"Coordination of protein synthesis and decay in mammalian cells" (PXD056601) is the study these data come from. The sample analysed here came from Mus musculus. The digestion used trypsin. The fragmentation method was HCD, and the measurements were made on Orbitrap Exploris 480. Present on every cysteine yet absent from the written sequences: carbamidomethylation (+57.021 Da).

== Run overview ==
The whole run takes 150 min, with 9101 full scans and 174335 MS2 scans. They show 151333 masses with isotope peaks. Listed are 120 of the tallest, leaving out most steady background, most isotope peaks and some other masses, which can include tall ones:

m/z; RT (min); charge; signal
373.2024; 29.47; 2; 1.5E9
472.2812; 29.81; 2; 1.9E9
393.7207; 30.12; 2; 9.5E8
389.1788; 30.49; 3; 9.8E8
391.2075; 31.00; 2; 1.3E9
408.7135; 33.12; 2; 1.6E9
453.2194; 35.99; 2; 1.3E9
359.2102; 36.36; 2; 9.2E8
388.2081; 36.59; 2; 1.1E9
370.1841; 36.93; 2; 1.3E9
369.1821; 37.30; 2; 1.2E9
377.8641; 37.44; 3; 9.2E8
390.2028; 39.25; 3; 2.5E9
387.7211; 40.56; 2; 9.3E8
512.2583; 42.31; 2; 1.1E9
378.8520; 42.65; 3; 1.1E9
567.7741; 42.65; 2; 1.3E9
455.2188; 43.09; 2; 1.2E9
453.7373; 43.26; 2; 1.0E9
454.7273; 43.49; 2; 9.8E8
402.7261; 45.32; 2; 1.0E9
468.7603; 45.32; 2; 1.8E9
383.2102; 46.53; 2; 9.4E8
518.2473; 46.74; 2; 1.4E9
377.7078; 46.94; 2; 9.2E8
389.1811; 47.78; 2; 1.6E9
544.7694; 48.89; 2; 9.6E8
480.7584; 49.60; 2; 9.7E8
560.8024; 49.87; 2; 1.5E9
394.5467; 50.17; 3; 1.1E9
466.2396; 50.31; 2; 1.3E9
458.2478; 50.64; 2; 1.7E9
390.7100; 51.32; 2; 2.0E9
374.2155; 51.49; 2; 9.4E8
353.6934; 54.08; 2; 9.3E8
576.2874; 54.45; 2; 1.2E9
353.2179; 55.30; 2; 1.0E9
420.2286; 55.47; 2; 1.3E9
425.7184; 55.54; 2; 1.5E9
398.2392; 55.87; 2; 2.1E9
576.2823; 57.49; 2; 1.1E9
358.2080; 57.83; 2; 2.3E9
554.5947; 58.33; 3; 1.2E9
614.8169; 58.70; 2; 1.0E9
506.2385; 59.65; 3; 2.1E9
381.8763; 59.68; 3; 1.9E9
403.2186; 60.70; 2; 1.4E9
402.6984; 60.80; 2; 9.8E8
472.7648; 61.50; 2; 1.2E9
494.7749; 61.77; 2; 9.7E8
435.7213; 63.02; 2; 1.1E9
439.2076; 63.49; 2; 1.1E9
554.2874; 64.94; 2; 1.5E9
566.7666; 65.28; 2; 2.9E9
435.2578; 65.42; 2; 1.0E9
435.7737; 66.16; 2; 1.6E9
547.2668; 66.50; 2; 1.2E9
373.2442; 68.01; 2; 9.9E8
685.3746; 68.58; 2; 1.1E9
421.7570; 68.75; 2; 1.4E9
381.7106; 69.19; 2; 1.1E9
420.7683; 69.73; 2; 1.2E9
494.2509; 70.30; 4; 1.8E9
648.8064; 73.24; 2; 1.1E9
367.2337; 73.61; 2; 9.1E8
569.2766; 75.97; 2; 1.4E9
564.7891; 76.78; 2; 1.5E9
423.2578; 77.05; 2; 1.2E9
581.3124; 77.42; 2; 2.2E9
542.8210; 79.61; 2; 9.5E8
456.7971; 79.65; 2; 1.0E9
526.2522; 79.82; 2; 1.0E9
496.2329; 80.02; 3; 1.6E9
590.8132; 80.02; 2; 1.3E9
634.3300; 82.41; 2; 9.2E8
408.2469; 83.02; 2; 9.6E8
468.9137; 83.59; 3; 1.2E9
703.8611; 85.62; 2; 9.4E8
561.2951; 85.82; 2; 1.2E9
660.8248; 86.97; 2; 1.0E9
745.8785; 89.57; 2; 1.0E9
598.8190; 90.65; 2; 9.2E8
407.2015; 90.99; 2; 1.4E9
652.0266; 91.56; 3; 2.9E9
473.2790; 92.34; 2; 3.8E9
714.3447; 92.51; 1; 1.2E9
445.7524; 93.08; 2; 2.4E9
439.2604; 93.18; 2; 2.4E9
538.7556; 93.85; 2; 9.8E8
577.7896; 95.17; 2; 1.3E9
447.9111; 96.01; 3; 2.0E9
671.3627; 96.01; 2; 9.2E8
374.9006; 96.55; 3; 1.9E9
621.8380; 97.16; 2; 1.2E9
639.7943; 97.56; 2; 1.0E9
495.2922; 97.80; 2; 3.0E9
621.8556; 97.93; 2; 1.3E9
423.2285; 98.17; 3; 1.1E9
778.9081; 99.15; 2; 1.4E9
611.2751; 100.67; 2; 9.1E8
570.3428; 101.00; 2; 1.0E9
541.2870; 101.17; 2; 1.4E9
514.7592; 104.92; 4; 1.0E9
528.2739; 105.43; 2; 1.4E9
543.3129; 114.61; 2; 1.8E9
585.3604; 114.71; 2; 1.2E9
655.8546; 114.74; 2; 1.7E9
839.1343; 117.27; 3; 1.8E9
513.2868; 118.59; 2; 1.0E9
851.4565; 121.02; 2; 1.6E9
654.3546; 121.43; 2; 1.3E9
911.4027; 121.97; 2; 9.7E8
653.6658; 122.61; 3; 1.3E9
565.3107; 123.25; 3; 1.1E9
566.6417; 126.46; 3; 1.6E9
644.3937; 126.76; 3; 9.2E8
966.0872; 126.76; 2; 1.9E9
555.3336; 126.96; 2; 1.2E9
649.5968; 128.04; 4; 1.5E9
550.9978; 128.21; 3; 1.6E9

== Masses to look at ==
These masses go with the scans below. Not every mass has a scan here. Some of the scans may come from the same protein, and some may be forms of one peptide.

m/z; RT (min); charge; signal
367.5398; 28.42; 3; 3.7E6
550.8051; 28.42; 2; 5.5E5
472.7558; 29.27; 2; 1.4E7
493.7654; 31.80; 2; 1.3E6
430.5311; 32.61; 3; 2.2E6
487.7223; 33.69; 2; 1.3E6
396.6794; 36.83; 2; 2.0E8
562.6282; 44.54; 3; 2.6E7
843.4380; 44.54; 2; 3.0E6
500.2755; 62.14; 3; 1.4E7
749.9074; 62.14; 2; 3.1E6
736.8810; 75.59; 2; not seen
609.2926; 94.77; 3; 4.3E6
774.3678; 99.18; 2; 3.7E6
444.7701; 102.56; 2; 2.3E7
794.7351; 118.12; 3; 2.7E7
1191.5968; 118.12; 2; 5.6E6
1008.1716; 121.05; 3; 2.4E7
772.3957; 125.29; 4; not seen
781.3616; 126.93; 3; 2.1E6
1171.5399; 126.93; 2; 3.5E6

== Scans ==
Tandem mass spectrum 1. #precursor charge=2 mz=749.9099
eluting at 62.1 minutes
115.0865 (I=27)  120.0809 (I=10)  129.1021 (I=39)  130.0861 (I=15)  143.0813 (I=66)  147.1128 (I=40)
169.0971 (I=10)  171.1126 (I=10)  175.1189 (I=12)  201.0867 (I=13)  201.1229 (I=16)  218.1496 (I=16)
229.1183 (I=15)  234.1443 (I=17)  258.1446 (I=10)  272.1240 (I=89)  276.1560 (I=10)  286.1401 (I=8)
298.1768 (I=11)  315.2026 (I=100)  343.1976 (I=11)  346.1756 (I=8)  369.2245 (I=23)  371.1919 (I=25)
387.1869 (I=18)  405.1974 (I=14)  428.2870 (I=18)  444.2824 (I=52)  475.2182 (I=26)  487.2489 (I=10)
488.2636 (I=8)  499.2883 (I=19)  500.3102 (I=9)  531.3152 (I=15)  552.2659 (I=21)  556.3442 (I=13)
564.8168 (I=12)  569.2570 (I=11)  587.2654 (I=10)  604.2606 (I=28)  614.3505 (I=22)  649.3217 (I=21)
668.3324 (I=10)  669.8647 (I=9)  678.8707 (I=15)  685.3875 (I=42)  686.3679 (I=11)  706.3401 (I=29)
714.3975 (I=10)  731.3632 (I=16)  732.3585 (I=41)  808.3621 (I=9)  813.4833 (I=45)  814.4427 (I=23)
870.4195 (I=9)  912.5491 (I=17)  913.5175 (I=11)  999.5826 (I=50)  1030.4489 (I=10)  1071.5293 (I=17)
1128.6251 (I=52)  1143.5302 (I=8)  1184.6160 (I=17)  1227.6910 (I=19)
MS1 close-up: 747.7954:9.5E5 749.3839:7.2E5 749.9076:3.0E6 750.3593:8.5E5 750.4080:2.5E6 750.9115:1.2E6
Call: AAEVESVKEQLPAK (prob. 0.99)
Protein: Microtubule-associated protein 4 (Map4, P27546)
Peaks accounted for: 115.0865 (a2) | 129.1021 (y1-H2O) | 130.0861 (y1-NH3) | 143.0813 (b2) | 147.1128 (y1) | 169.0971 (internal PA) | 201.0867 (internal AE) | 201.1229 (y2-NH3) | 218.1496 (y2) | 229.1183 (internal EV) | 258.1446 (internal KE) | 272.1240 (b3) | 298.1768 (y3-NH3) | 315.2026 (y3) | 343.1976 (a4) | 371.1919 (b4) | 428.2870 (y4) | 499.2883 (internal KEQL) | 556.3442 (y5) | 564.8168 (y10^2) | 569.2570 (b6-H2O) | 587.2654 (b6) | 614.3505 (y11^2) | 669.8647 (y12-H2O^2) | 678.8707 (y12^2) | 685.3875 (y6) | 813.4833 (y7) | 912.5491 (y8) | 999.5826 (y9) | 1071.5293 (b10) | 1128.6251 (y10) | 1184.6160 (b11) | 1227.6910 (y11)

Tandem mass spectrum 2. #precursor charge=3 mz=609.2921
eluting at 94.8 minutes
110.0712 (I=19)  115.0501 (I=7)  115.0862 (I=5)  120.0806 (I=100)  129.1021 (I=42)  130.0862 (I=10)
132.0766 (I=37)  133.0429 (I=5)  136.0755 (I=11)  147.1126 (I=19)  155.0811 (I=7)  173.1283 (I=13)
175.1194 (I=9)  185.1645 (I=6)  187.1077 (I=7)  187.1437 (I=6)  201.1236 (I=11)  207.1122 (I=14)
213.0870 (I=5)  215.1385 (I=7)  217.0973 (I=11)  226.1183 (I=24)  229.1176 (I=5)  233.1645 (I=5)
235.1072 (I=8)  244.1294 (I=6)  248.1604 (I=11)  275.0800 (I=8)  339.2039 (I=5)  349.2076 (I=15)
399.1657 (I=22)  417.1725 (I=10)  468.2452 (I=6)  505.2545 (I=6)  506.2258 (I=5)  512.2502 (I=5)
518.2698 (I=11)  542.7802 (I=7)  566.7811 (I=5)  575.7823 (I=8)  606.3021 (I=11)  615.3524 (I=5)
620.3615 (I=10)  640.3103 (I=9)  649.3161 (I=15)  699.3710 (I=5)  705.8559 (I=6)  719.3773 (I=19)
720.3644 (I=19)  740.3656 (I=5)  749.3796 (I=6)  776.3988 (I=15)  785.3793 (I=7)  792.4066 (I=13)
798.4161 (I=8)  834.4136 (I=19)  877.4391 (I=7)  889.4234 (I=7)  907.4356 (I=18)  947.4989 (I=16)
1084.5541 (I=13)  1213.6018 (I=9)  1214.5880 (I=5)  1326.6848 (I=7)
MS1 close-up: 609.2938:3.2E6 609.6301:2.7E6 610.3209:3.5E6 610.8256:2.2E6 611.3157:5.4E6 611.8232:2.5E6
Call: NCPQLEHLDLTGCLR (prob. 0.99)
Protein: F-box/LRR-repeat protein 15 (Fbxl15, Q91W61)
Peaks accounted for: 110.0712 (imm. H) | 133.0429 (imm. C(cam)) | 175.1194 (y1) | 275.0800 (b2) | 339.2039 (internal PQL) | 468.2452 (internal PQLE) | 505.2545 (y4) | 542.7802 (y9^2) | 606.3021 (y5) | 719.3773 (y6) | 776.3988 (y13^2) | 834.4136 (y7) | 947.4989 (y8) | 1084.5541 (y9) | 1213.6018 (y10) | 1326.6848 (y11)

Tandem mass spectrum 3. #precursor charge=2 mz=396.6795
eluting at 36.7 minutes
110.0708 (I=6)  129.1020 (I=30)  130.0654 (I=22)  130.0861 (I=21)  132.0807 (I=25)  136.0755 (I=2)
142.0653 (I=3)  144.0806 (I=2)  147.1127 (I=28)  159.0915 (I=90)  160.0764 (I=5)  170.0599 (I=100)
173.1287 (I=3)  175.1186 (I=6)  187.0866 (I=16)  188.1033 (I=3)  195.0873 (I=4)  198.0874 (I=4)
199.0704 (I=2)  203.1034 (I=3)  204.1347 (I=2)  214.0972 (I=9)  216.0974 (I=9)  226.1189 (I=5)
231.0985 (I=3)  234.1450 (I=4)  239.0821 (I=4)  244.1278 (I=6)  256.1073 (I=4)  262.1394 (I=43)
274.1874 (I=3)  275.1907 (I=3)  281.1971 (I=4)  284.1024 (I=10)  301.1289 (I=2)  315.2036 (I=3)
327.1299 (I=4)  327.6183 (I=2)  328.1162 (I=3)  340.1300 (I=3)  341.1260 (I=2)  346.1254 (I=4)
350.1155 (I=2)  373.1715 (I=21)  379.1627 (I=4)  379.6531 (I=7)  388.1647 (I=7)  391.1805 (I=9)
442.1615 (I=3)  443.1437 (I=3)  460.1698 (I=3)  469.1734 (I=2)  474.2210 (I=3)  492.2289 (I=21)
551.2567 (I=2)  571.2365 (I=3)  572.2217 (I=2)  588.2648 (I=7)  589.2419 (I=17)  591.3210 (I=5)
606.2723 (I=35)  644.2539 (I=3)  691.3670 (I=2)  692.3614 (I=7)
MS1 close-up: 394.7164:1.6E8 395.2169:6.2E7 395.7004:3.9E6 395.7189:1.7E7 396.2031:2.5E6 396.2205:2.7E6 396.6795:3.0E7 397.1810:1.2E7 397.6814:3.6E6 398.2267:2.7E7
Call: WADSADK (prob. 0.75) / anything else (prob. 0.25)
Protein: Myelin protein zero-like 2 (Mpzl2, F6RG10), if the peptide is right
Peaks accounted for: 129.1020 (y1-H2O) | 130.0861 (y1-NH3) | 147.1127 (y1) | 159.0915 (imm. W) | 244.1278 (y2-H2O) | 262.1394 (y2) | 388.1647 (parent-NH3^2) | 588.2648 (y6-H2O) | 589.2419 (y6-NH3) | 606.2723 (y6)

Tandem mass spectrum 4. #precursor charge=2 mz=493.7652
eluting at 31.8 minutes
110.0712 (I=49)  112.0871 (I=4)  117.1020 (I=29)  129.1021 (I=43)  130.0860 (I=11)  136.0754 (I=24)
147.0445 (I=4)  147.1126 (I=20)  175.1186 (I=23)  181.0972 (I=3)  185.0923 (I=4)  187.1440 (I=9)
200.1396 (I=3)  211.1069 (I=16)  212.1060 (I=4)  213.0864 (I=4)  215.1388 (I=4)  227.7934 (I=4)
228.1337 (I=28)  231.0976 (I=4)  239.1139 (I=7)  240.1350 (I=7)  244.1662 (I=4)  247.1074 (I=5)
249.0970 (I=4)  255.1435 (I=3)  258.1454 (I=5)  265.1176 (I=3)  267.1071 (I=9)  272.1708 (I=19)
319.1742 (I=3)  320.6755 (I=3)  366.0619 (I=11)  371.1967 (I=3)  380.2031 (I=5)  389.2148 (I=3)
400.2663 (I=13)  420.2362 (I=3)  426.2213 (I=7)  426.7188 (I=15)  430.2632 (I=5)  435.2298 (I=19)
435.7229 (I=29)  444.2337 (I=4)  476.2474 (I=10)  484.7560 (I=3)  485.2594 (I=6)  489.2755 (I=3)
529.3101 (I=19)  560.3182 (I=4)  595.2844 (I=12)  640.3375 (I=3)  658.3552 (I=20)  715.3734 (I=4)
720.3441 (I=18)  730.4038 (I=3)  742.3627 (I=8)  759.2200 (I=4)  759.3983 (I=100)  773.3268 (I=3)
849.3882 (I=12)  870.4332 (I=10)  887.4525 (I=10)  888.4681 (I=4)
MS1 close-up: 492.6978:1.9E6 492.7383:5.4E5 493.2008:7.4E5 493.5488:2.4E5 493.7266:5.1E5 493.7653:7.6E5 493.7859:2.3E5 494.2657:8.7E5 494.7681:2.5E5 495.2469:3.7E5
Call: VQTEEKPR (prob. 0.99)
Protein: Microtubule-associated protein 4 (Map4, P27546)
Peaks accounted for: 112.0871 (imm. R-NH3) | 175.1186 (y1) | 200.1396 (a2) | 211.1069 (b2-NH3) | 213.0864 (internal TE-H2O) | 228.1337 (b2) | 231.0976 (internal TE) | 240.1350 (internal EK-H2O) | 255.1435 (y2-NH3) | 258.1454 (internal EK) | 272.1708 (y2) | 320.6755 (y5-H2O^2) | 371.1967 (y6-H2O^2) | 380.2031 (y6^2) | 400.2663 (y3) | 435.2298 (y7-H2O^2) | 435.7229 (y7-NH3^2) | 444.2337 (y7^2) | 484.7560 (parent-H2O^2) | 485.2594 (parent-NH3^2) | 529.3101 (y4) | 640.3375 (y5-H2O) | 658.3552 (y5) | 742.3627 (y6-NH3) | 759.3983 (y6) | 870.4332 (y7-NH3) | 887.4525 (y7)

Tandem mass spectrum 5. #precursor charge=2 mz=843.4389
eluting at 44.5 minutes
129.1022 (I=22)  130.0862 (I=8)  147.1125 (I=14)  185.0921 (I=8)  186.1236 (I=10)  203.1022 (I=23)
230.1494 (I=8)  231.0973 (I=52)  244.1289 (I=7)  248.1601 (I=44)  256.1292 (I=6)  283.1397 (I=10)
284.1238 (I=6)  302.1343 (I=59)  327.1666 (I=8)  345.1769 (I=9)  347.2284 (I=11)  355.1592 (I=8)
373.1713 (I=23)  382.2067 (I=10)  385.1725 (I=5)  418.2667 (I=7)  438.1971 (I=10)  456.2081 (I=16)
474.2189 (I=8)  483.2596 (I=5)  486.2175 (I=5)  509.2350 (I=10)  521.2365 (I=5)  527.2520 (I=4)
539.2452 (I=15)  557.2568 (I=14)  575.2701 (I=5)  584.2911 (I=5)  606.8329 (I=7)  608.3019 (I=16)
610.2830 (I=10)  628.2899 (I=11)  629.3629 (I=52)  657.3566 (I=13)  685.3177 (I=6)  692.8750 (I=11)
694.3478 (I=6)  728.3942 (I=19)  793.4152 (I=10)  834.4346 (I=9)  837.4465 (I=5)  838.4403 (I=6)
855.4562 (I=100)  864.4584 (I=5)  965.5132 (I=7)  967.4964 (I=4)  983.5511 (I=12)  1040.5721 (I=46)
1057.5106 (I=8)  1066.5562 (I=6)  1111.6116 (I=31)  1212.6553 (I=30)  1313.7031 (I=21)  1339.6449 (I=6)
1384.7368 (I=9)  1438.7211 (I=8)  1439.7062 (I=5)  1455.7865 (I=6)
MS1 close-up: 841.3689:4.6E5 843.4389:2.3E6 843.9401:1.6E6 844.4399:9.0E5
Call: TEAATTAGKPEPNAVTK (prob. 0.99)
Protein: Microtubule-associated protein 4 (Map4, P27546)
Peaks accounted for: 129.1022 (y1-H2O) | 130.0862 (y1-NH3) | 147.1125 (y1) | 186.1236 (internal GK) | 203.1022 (a2) | 230.1494 (y2-H2O) | 231.0973 (b2) | 244.1289 (internal AAT) | 248.1601 (y2) | 283.1397 (internal PNA) | 284.1238 (b3-H2O) | 302.1343 (b3) | 345.1769 (a4) | 347.2284 (y3) | 355.1592 (b4-H2O) | 373.1713 (b4) | 382.2067 (internal PNAV) | 418.2667 (y4) | 438.1971 (internal PEPN) | 456.2081 (b5-H2O) | 474.2189 (b5) | 509.2350 (internal PEPNA) | 557.2568 (b6-H2O) | 575.2701 (b6) | 606.8329 (y12^2) | 608.3019 (internal PEPNAV) | 628.2899 (b7-H2O) | 629.3629 (y6) | 657.3566 (y13^2) | 685.3177 (b8-H2O) | 692.8750 (y14^2) | 728.3942 (y15^2) | 834.4346 (parent-H2O^2) | 837.4465 (y8-H2O) | 855.4562 (y8) | 983.5511 (y9) | 1040.5721 (y10) | 1057.5106 (b11) | 1111.6116 (y11) | 1212.6553 (y12) | 1313.7031 (y13) | 1339.6449 (b14) | 1384.7368 (y14) | 1438.7211 (b15) | 1455.7865 (y15)

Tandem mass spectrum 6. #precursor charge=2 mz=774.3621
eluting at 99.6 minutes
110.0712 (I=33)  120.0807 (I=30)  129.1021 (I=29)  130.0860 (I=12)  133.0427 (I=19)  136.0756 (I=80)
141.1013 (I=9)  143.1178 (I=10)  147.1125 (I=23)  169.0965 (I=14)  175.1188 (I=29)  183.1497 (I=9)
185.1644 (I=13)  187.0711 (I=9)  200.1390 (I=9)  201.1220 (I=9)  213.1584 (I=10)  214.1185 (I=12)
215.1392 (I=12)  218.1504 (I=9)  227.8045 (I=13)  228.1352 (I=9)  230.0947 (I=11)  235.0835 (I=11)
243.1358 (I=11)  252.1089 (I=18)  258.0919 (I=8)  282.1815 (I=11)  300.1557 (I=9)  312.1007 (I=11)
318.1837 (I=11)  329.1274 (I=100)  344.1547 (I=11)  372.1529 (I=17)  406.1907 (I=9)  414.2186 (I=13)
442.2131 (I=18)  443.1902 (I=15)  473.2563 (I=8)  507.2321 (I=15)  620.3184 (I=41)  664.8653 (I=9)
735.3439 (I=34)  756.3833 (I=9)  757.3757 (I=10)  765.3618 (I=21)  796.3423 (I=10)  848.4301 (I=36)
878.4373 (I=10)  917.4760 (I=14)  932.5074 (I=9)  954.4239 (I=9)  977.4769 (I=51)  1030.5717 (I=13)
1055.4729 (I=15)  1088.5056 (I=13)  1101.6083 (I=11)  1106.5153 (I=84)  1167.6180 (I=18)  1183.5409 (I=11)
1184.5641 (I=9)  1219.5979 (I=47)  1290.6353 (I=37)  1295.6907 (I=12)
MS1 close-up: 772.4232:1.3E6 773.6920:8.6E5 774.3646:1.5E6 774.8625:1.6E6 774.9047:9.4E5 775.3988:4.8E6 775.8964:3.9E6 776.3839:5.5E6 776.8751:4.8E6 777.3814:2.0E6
Call: CPALEELDLTACR (prob. 0.99)
Protein: F-box/LRR-repeat protein 15 (Fbxl15, Q91W61)
Peaks accounted for: 133.0427 (a1) | 141.1013 (internal PA-CO) | 169.0965 (internal PA) | 175.1188 (y1) | 215.1392 (internal LT) | 230.0947 (a2) | 243.1358 (internal LE) | 258.0919 (b2) | 282.1815 (internal PAL) | 329.1274 (b3) | 406.1907 (y3) | 414.2186 (a4) | 442.2131 (b4) | 507.2321 (y4) | 620.3184 (y5) | 735.3439 (y6) | 765.3618 (parent-H2O^2) | 848.4301 (y7) | 977.4769 (y8) | 1088.5056 (y9-H2O) | 1106.5153 (y9) | 1219.5979 (y10) | 1290.6353 (y11)

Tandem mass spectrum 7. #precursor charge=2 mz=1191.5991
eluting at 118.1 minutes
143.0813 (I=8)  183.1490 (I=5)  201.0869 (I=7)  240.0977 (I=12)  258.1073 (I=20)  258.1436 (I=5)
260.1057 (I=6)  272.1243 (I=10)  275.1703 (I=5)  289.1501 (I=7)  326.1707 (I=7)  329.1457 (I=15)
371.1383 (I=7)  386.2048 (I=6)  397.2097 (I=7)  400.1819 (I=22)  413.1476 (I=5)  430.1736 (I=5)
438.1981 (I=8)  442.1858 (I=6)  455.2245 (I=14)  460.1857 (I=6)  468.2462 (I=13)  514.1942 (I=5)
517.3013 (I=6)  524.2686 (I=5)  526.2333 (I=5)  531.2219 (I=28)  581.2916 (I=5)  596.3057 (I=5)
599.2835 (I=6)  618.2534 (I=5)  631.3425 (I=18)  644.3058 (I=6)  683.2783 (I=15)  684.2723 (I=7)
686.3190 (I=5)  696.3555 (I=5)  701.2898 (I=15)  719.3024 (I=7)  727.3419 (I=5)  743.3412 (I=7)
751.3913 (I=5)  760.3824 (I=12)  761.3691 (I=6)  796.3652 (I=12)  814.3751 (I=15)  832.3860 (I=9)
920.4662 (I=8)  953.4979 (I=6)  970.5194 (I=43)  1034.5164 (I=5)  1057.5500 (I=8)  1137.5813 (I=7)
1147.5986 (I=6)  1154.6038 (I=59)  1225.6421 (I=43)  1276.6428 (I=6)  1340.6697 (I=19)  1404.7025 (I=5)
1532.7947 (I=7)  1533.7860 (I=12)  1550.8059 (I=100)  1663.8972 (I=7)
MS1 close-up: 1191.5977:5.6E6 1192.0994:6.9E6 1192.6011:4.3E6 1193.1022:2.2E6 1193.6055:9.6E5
Call: AAEQMSTLPIDAPSPLENLEQK (prob. 0.99)
Protein: Microtubule-associated protein 4 (Map4, P27546)
Peaks accounted for: 143.0813 (b2) | 201.0869 (internal AE) | 240.0977 (internal EQ-H2O) | 258.1073 (internal EQ) | 258.1436 (y2-NH3) | 260.1057 (internal QM) | 272.1243 (b3) | 275.1703 (y2) | 326.1707 (internal PID) | 329.1457 (internal AEQ) | 386.2048 (y3-H2O) | 397.2097 (internal PIDA) | 400.1819 (b4) | 460.1857 (internal AEQM) | 514.1942 (b5-NH3) | 517.3013 (y4) | 524.2686 (internal PSPLE) | 531.2219 (b5) | 581.2916 (internal PIDAPS) | 618.2534 (b6) | 631.3425 (y5) | 696.3555 (internal PLENLE) | 701.2898 (b7-H2O) | 719.3024 (b7) | 760.3824 (y6) | 814.3751 (b8-H2O) | 832.3860 (b8) | 953.4979 (y8-NH3) | 970.5194 (y8) | 1057.5500 (y9) | 1137.5813 (y10-NH3) | 1154.6038 (y10) | 1225.6421 (y11) | 1340.6697 (y12) | 1532.7947 (y14-H2O) | 1533.7860 (y14-NH3) | 1550.8059 (y14) | 1663.8972 (y15)

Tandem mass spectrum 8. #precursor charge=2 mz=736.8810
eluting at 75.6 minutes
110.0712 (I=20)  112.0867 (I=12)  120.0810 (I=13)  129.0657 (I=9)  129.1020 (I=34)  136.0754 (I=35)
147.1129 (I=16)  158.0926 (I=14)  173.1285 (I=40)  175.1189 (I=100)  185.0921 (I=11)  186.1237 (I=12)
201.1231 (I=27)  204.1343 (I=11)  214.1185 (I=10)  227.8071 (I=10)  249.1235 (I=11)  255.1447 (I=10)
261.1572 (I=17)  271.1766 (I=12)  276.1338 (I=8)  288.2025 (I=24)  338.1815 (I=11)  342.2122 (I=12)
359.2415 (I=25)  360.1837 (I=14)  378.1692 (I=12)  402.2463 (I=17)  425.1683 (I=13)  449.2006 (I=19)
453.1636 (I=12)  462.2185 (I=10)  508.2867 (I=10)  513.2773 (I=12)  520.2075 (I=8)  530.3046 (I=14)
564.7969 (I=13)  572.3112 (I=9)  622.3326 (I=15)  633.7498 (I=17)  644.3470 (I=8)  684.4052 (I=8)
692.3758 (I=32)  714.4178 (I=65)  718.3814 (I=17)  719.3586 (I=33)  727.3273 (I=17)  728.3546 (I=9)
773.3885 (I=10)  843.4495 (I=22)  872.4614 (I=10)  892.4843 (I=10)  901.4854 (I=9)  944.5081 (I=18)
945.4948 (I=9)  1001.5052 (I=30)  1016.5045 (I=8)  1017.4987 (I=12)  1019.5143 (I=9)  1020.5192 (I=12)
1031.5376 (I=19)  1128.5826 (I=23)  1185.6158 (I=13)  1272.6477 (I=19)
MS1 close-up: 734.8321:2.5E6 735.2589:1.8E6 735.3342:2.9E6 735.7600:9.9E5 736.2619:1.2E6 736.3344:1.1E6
Call: SLSGPSTEPETIVR (prob. 0.98)
Protein: Dynamin-binding protein (Dnmbp, Q6TXD4)
Peaks accounted for: 112.0867 (imm. R-NH3) | 158.0926 (y1-NH3) | 173.1285 (a2) | 175.1189 (y1) | 201.1231 (b2) | 564.7969 (y10^2) | 714.4178 (y6) | 843.4495 (y7) | 944.5081 (y8) | 1031.5376 (y9) | 1128.5826 (y10) | 1185.6158 (y11) | 1272.6477 (y12)

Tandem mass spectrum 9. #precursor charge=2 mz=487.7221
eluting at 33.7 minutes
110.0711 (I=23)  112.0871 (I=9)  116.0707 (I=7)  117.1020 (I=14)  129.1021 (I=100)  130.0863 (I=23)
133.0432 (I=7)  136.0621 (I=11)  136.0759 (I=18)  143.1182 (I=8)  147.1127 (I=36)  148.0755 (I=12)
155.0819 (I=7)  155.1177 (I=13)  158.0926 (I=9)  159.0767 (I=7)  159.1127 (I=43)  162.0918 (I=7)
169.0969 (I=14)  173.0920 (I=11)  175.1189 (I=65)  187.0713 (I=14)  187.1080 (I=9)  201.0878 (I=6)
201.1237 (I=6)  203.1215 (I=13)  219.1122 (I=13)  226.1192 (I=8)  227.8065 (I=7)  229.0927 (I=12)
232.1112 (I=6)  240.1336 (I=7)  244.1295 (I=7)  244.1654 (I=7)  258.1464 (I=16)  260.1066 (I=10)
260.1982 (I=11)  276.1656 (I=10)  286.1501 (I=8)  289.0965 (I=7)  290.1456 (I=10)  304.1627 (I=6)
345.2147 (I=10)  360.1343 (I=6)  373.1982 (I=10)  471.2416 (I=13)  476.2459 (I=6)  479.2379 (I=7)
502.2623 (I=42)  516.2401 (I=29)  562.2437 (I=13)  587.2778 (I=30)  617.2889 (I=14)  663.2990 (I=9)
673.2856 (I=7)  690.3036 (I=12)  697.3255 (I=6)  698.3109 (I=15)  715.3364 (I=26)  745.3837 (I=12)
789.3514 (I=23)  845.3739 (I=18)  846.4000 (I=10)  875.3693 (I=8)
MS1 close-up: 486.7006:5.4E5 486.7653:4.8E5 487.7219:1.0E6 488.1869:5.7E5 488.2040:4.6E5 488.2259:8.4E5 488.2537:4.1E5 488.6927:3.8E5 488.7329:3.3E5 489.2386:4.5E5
Call: VCQAPEDR (prob. 0.98)
Protein: Dynamin-binding protein (Dnmbp, Q6TXD4)
Peaks accounted for: 112.0871 (imm. R-NH3) | 133.0432 (imm. C(cam)) | 158.0926 (y1-NH3) | 175.1189 (y1) | 232.1112 (a2) | 260.1066 (b2) | 290.1456 (y2) | 360.1343 (internal CQA) | 516.2401 (y4) | 587.2778 (y5) | 697.3255 (y6-H2O) | 698.3109 (y6-NH3) | 715.3364 (y6) | 875.3693 (y7)

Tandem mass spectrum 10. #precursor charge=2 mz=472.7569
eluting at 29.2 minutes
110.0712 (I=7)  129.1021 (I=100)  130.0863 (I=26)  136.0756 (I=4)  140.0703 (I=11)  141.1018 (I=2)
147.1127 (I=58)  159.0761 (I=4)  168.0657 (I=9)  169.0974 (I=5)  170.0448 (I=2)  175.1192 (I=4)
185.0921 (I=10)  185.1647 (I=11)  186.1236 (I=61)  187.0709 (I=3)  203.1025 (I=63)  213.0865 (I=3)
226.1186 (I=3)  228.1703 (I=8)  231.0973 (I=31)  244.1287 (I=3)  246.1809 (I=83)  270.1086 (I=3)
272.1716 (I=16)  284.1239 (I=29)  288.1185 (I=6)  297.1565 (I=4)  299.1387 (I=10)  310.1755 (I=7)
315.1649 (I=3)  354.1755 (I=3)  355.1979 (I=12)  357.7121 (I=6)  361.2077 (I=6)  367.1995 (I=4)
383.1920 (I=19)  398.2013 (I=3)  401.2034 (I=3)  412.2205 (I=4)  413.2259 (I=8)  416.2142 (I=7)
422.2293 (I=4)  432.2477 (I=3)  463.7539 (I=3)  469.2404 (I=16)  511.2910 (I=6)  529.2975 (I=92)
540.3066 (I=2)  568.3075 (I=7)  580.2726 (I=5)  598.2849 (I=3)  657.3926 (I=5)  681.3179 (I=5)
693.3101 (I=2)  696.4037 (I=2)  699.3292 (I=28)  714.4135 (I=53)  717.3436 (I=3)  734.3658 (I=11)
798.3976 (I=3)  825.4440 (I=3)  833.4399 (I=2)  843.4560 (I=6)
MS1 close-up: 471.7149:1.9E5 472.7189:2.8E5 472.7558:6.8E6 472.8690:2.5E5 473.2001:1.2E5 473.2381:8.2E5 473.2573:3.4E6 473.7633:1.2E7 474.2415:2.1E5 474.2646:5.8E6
Call: TEGKPADVK (prob. 0.99)
Protein: Microtubule-associated protein 4 (Map4, P27546)
Peaks accounted for: 129.1021 (y1-H2O) | 130.0863 (y1-NH3) | 141.1018 (internal PA-CO) | 147.1127 (y1) | 159.0761 (internal EG-CO) | 169.0974 (internal PA) | 186.1236 (internal GK) | 187.0709 (internal EG) | 203.1025 (a2) | 213.0865 (b2-H2O) | 228.1703 (y2-H2O) | 231.0973 (b2) | 246.1809 (y2) | 270.1086 (b3-H2O) | 284.1239 (internal PAD) | 288.1185 (b3) | 297.1565 (internal EGK-H2O) | 315.1649 (internal EGK) | 357.7121 (y7^2) | 361.2077 (y3) | 383.1920 (internal PADV) | 398.2013 (b4-H2O) | 412.2205 (internal EGKP) | 413.2259 (y8-H2O^2) | 416.2142 (b4) | 422.2293 (y8^2) | 432.2477 (y4) | 463.7539 (parent-H2O^2) | 511.2910 (y5-H2O) | 529.2975 (y5) | 657.3926 (y6) | 681.3179 (b7-H2O) | 696.4037 (y7-H2O) | 699.3292 (b7) | 714.4135 (y7) | 798.3976 (b8) | 825.4440 (y8-H2O) | 843.4560 (y8)

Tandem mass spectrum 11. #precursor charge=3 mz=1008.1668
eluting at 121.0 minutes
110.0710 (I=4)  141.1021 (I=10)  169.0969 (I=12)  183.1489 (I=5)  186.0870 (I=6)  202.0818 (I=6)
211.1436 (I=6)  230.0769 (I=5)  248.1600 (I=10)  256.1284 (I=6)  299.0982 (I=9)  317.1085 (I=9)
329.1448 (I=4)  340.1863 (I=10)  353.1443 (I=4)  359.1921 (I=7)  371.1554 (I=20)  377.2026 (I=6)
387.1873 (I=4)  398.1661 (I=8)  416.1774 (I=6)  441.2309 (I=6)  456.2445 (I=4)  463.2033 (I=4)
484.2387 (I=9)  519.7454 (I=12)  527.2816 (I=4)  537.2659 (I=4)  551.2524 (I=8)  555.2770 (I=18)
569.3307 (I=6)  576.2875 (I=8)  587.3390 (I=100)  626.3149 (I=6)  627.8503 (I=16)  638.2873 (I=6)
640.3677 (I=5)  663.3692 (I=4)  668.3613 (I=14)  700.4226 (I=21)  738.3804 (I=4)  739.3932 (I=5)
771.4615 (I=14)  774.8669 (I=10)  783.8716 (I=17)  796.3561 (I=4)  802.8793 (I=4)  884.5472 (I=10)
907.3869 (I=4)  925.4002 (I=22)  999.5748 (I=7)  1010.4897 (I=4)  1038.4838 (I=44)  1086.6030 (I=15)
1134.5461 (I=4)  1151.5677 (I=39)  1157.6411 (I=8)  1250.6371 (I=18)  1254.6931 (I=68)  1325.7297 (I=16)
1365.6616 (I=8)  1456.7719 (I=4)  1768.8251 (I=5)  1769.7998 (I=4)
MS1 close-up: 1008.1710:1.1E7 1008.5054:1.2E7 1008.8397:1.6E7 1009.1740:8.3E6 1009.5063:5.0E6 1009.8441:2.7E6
Call: NADLHSGTELIVDNSMAPASDLALPLETK (prob. 0.99)
Protein: Microtubule-associated protein 4 (Map4, P27546)
Peaks accounted for: 110.0710 (imm. H) | 141.1021 (internal AP-CO) | 169.0969 (internal AP) | 183.1489 (internal LP-CO) | 186.0870 (b2) | 202.0818 (internal NS) | 211.1436 (internal LP) | 230.0769 (internal DN) | 248.1600 (y2) | 256.1284 (internal PAS) | 299.0982 (internal DNS-H2O) | 317.1085 (internal DNS) | 329.1448 (internal VDN) | 340.1863 (internal PLE) | 359.1921 (y3-H2O) | 371.1554 (internal PASD) | 377.2026 (y3) | 387.1873 (internal ASDL) | 416.1774 (internal VDNS) | 441.2309 (internal PLET) | 463.2033 (b9^2) | 484.2387 (internal PASDL) | 519.7454 (b10^2) | 551.2524 (b5) | 555.2770 (internal PASDLA) | 569.3307 (y5-H2O) | 576.2875 (b11^2) | 587.3390 (y5) | 627.8503 (y12^2) | 638.2873 (b6) | 663.3692 (y13^2) | 700.4226 (y6) | 771.4615 (y7) | 774.8669 (b15-H2O^2) | 783.8716 (b15^2) | 796.3561 (b8) | 884.5472 (y8) | 907.3869 (b9-H2O) | 925.4002 (b9) | 999.5748 (y9) | 1010.4897 (a10) | 1038.4838 (b10) | 1086.6030 (y10) | 1134.5461 (b11-NH3) | 1151.5677 (b11) | 1157.6411 (y11) | 1250.6371 (b12) | 1254.6931 (y12) | 1325.7297 (y13) | 1365.6616 (b13) | 1456.7719 (y14) | 1768.8251 (b17)

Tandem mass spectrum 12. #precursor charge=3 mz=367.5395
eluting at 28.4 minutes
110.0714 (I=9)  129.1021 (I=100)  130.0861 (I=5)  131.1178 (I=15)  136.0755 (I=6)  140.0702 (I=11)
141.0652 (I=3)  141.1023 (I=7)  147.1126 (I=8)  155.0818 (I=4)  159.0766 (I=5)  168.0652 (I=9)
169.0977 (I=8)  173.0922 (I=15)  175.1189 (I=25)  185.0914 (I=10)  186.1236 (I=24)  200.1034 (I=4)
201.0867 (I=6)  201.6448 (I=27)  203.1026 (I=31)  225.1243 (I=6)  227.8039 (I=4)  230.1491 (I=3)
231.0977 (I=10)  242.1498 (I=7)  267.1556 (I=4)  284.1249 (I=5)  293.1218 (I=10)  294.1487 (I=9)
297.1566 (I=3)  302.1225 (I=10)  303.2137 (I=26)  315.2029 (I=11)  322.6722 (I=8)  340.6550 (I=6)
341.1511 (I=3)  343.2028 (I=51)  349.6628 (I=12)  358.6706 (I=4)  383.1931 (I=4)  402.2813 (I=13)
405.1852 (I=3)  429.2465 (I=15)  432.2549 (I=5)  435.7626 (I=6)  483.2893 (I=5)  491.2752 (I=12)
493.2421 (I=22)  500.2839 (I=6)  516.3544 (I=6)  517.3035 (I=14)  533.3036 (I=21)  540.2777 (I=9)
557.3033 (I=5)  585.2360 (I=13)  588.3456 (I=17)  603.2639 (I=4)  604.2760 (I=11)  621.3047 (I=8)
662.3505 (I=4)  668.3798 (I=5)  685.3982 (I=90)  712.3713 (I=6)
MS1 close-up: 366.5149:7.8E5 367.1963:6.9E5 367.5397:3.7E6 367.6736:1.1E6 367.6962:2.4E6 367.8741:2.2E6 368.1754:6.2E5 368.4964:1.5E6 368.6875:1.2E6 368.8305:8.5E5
Compared with scan 10, this peptide measures about 156.10 Da heavier. Recurring here: that scan's b2. Moved by the same mass: scan 10's y1 to 303.2137 (y2 here), y2 to 402.2813 (y3 here), y3 to 517.3035 (y4 here), y4 to 588.3456 (y5 here), y5 to 685.3982 (y6 here).
Call: TEGKPADVKR (prob. 0.99)
Protein: Microtubule-associated protein 4 (Map4, P27546)
Peaks accounted for: 141.1023 (internal PA-CO) | 169.0977 (internal PA) | 175.1189 (y1) | 186.1236 (internal GK) | 201.6448 (y3^2) | 203.1026 (a2) | 231.0977 (b2) | 284.1249 (internal PAD) | 303.2137 (y2) | 343.2028 (y6^2) | 383.1931 (internal PADV) | 402.2813 (y3) | 435.7626 (y8^2) | 491.2752 (y9-H2O^2) | 500.2839 (y9^2) | 517.3035 (y4) | 588.3456 (y5) | 685.3982 (y6)

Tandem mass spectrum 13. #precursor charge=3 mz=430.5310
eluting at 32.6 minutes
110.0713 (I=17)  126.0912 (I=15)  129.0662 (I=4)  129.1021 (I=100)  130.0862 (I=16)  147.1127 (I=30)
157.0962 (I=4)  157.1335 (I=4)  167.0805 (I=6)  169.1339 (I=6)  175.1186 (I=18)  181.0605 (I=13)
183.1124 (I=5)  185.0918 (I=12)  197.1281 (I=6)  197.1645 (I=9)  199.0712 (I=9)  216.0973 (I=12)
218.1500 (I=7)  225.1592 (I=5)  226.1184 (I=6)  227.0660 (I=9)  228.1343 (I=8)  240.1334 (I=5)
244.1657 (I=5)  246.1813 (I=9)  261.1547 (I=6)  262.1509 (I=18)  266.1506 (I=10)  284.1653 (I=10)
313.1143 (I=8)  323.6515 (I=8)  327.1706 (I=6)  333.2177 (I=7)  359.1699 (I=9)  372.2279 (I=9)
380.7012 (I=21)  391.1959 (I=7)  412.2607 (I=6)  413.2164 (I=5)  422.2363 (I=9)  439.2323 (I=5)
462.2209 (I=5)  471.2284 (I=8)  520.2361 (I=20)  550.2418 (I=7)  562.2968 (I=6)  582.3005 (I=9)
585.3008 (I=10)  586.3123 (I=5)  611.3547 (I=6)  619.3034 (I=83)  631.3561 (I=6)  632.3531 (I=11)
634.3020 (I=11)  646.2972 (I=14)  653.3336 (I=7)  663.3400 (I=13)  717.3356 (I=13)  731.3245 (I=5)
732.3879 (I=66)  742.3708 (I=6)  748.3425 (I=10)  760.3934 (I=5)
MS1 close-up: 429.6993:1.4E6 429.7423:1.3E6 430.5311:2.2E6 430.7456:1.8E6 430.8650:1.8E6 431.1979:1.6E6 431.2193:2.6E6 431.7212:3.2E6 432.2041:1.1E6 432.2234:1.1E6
Call: EDSQLASM[Oxidation]QHK (prob. 0.90)
Protein: Microtubule-associated protein 4 (Map4, P27546)
Peaks accounted for: 110.0713 (imm. H) | 129.1021 (y1-H2O) | 130.0862 (y1-NH3) | 147.1127 (y1) | 227.0660 (b2-H2O) | 323.6515 (y5^2) | 327.1706 (y6-CH4SO^2) | 359.1699 (y6^2) | 471.2284 (y8-NH3^2) | 582.3005 (y5-CH4SO) | 646.2972 (y5) | 653.3336 (y6-CH4SO) | 717.3356 (y6) | 731.3245 (b7)

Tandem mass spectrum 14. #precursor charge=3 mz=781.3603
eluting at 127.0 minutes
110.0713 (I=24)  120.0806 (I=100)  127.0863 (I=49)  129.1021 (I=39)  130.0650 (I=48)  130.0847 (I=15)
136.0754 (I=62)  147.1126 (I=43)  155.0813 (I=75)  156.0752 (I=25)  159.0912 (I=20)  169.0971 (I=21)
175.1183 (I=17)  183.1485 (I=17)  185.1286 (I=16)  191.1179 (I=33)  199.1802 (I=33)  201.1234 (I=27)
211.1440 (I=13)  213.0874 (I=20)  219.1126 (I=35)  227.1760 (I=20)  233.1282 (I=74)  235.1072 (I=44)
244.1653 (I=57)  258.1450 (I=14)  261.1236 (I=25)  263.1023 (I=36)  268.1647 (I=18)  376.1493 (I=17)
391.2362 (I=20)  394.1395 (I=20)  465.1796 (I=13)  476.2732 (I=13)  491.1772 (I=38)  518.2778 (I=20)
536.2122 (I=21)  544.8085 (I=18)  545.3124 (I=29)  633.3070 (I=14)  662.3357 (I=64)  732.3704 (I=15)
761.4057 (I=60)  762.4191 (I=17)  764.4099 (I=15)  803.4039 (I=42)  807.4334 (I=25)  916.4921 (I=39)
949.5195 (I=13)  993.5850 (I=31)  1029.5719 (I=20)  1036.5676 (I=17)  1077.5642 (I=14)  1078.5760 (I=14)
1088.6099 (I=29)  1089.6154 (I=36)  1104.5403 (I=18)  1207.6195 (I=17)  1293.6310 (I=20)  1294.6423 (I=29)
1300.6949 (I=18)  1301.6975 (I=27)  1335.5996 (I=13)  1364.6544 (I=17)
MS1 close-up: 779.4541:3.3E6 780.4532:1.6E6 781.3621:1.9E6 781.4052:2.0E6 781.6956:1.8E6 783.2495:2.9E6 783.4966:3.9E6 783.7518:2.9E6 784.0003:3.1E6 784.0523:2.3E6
Call: DFMAALEAEPYDDIVGETVEK (prob. 0.99)
Protein: Microtubule-associated protein 4 (Map4, P27546)
Peaks accounted for: 120.0806 (imm. F) | 129.1021 (y1-H2O) | 130.0847 (y1-NH3) | 136.0754 (imm. Y) | 147.1126 (y1) | 235.1072 (a2) | 258.1450 (y2-H2O) | 263.1023 (b2) | 376.1493 (internal PYD) | 394.1395 (b3) | 465.1796 (b4) | 476.2732 (y4) | 491.1772 (internal PYDD) | 536.2122 (b5) | 662.3357 (y6) | 761.4057 (y7) | 1104.5403 (y10) | 1364.6544 (y12)
Probable co-eluting peptide: GPLSEEALMELFPK (2+, m/z 780.90): 155.0813 (b2) | 244.1653 (y2) | 268.1647 (b3) | 391.2362 (y3) | 1077.5642 (y9) | 1293.6310 (y11)

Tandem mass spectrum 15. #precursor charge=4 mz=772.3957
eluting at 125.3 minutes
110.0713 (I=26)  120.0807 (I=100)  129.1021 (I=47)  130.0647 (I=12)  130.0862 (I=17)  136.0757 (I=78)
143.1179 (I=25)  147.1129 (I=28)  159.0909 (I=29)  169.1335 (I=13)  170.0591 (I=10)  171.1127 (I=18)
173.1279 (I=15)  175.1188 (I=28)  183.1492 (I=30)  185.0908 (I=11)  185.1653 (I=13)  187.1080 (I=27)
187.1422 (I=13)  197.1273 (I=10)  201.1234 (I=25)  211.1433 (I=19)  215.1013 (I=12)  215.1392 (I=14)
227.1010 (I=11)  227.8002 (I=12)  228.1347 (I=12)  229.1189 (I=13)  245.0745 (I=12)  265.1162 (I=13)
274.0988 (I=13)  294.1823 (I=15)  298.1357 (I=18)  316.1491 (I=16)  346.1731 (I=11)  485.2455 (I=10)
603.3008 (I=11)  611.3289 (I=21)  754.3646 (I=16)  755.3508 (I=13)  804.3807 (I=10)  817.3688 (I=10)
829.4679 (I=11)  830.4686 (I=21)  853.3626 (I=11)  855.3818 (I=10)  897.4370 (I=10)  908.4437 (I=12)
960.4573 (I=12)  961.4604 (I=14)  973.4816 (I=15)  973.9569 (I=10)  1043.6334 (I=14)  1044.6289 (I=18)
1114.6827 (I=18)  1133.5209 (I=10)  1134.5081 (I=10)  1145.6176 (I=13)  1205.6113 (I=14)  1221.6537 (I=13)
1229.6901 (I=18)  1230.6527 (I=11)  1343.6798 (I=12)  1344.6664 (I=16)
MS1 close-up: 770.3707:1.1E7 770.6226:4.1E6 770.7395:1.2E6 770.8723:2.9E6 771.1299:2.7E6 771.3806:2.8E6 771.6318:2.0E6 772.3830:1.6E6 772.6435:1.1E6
Call: DVTLPLEAERPLVTDMTPSLETEMTLGK (prob. 0.60) / anything else (prob. 0.40)
Protein: Microtubule-associated protein 4 (Map4, P27546), if the peptide is right
Peaks accounted for: 129.1021 (y1-H2O) | 130.0862 (y1-NH3) | 147.1129 (y1) | 187.1080 (a2) | 201.1234 (y4-NH3^2) | 215.1013 (b2) | 298.1357 (b3-H2O) | 316.1491 (b3) | 603.3008 (y11^2) | 611.3289 (b11^2) | 908.4437 (y8) | 973.4816 (y18-NH3^2) | 1205.6113 (y11) | 1221.6537 (b11)

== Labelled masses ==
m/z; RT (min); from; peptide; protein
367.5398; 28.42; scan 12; TEGKPADVKR; Map4
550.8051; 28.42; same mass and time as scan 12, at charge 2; TEGKPADVKR; Map4
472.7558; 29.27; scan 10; TEGKPADVK; Map4
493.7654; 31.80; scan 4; VQTEEKPR; Map4
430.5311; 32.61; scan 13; EDSQLASM[Oxidation]QHK; Map4
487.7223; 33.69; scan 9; VCQAPEDR; Dnmbp
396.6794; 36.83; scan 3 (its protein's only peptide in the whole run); WADSADK (uncertain); Mpzl2, if the peptide is right (rests on one peptide)
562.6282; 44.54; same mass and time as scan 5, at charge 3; TEAATTAGKPEPNAVTK; Map4
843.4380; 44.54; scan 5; TEAATTAGKPEPNAVTK; Map4
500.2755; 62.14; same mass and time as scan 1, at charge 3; AAEVESVKEQLPAK; Map4
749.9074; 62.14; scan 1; AAEVESVKEQLPAK; Map4
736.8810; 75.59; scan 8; SLSGPSTEPETIVR; Dnmbp
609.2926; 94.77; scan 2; NCPQLEHLDLTGCLR; Fbxl15
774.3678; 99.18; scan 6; CPALEELDLTACR; Fbxl15
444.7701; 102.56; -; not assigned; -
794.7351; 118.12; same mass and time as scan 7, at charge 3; AAEQMSTLPIDAPSPLENLEQK; Map4
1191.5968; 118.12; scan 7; AAEQMSTLPIDAPSPLENLEQK; Map4
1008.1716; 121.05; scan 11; NADLHSGTELIVDNSMAPASDLALPLETK; Map4
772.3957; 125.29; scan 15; DVTLPLEAERPLVTDMTPSLETEMTLGK (uncertain); Map4, if the peptide is right
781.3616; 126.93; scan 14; DFMAALEAEPYDDIVGETVEK; Map4
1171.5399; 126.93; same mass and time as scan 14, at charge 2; DFMAALEAEPYDDIVGETVEK; Map4

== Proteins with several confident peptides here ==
- Scans 1, 4, 5, 7, 10, 11, 12, 13 and 14: 9 peptides of Microtubule-associated protein 4 (Map4, P27546). These scans cover residues 24-44, 226-239, 529-557, 569-587, 604-625, 812-821 and 933-949 of its 1125 residues. Scan 15 may belong here too.
- Scans 2 and 6: 2 peptides of F-box/LRR-repeat protein 15 (Fbxl15, Q91W61). These scans cover residues 165-177 and 217-231 of its 300 residues.
- Scans 8 and 9: 2 peptides of Dynamin-binding protein (Dnmbp, Q6TXD4). These scans cover residues 561-574 and 1499-1506 of its 1580 residues.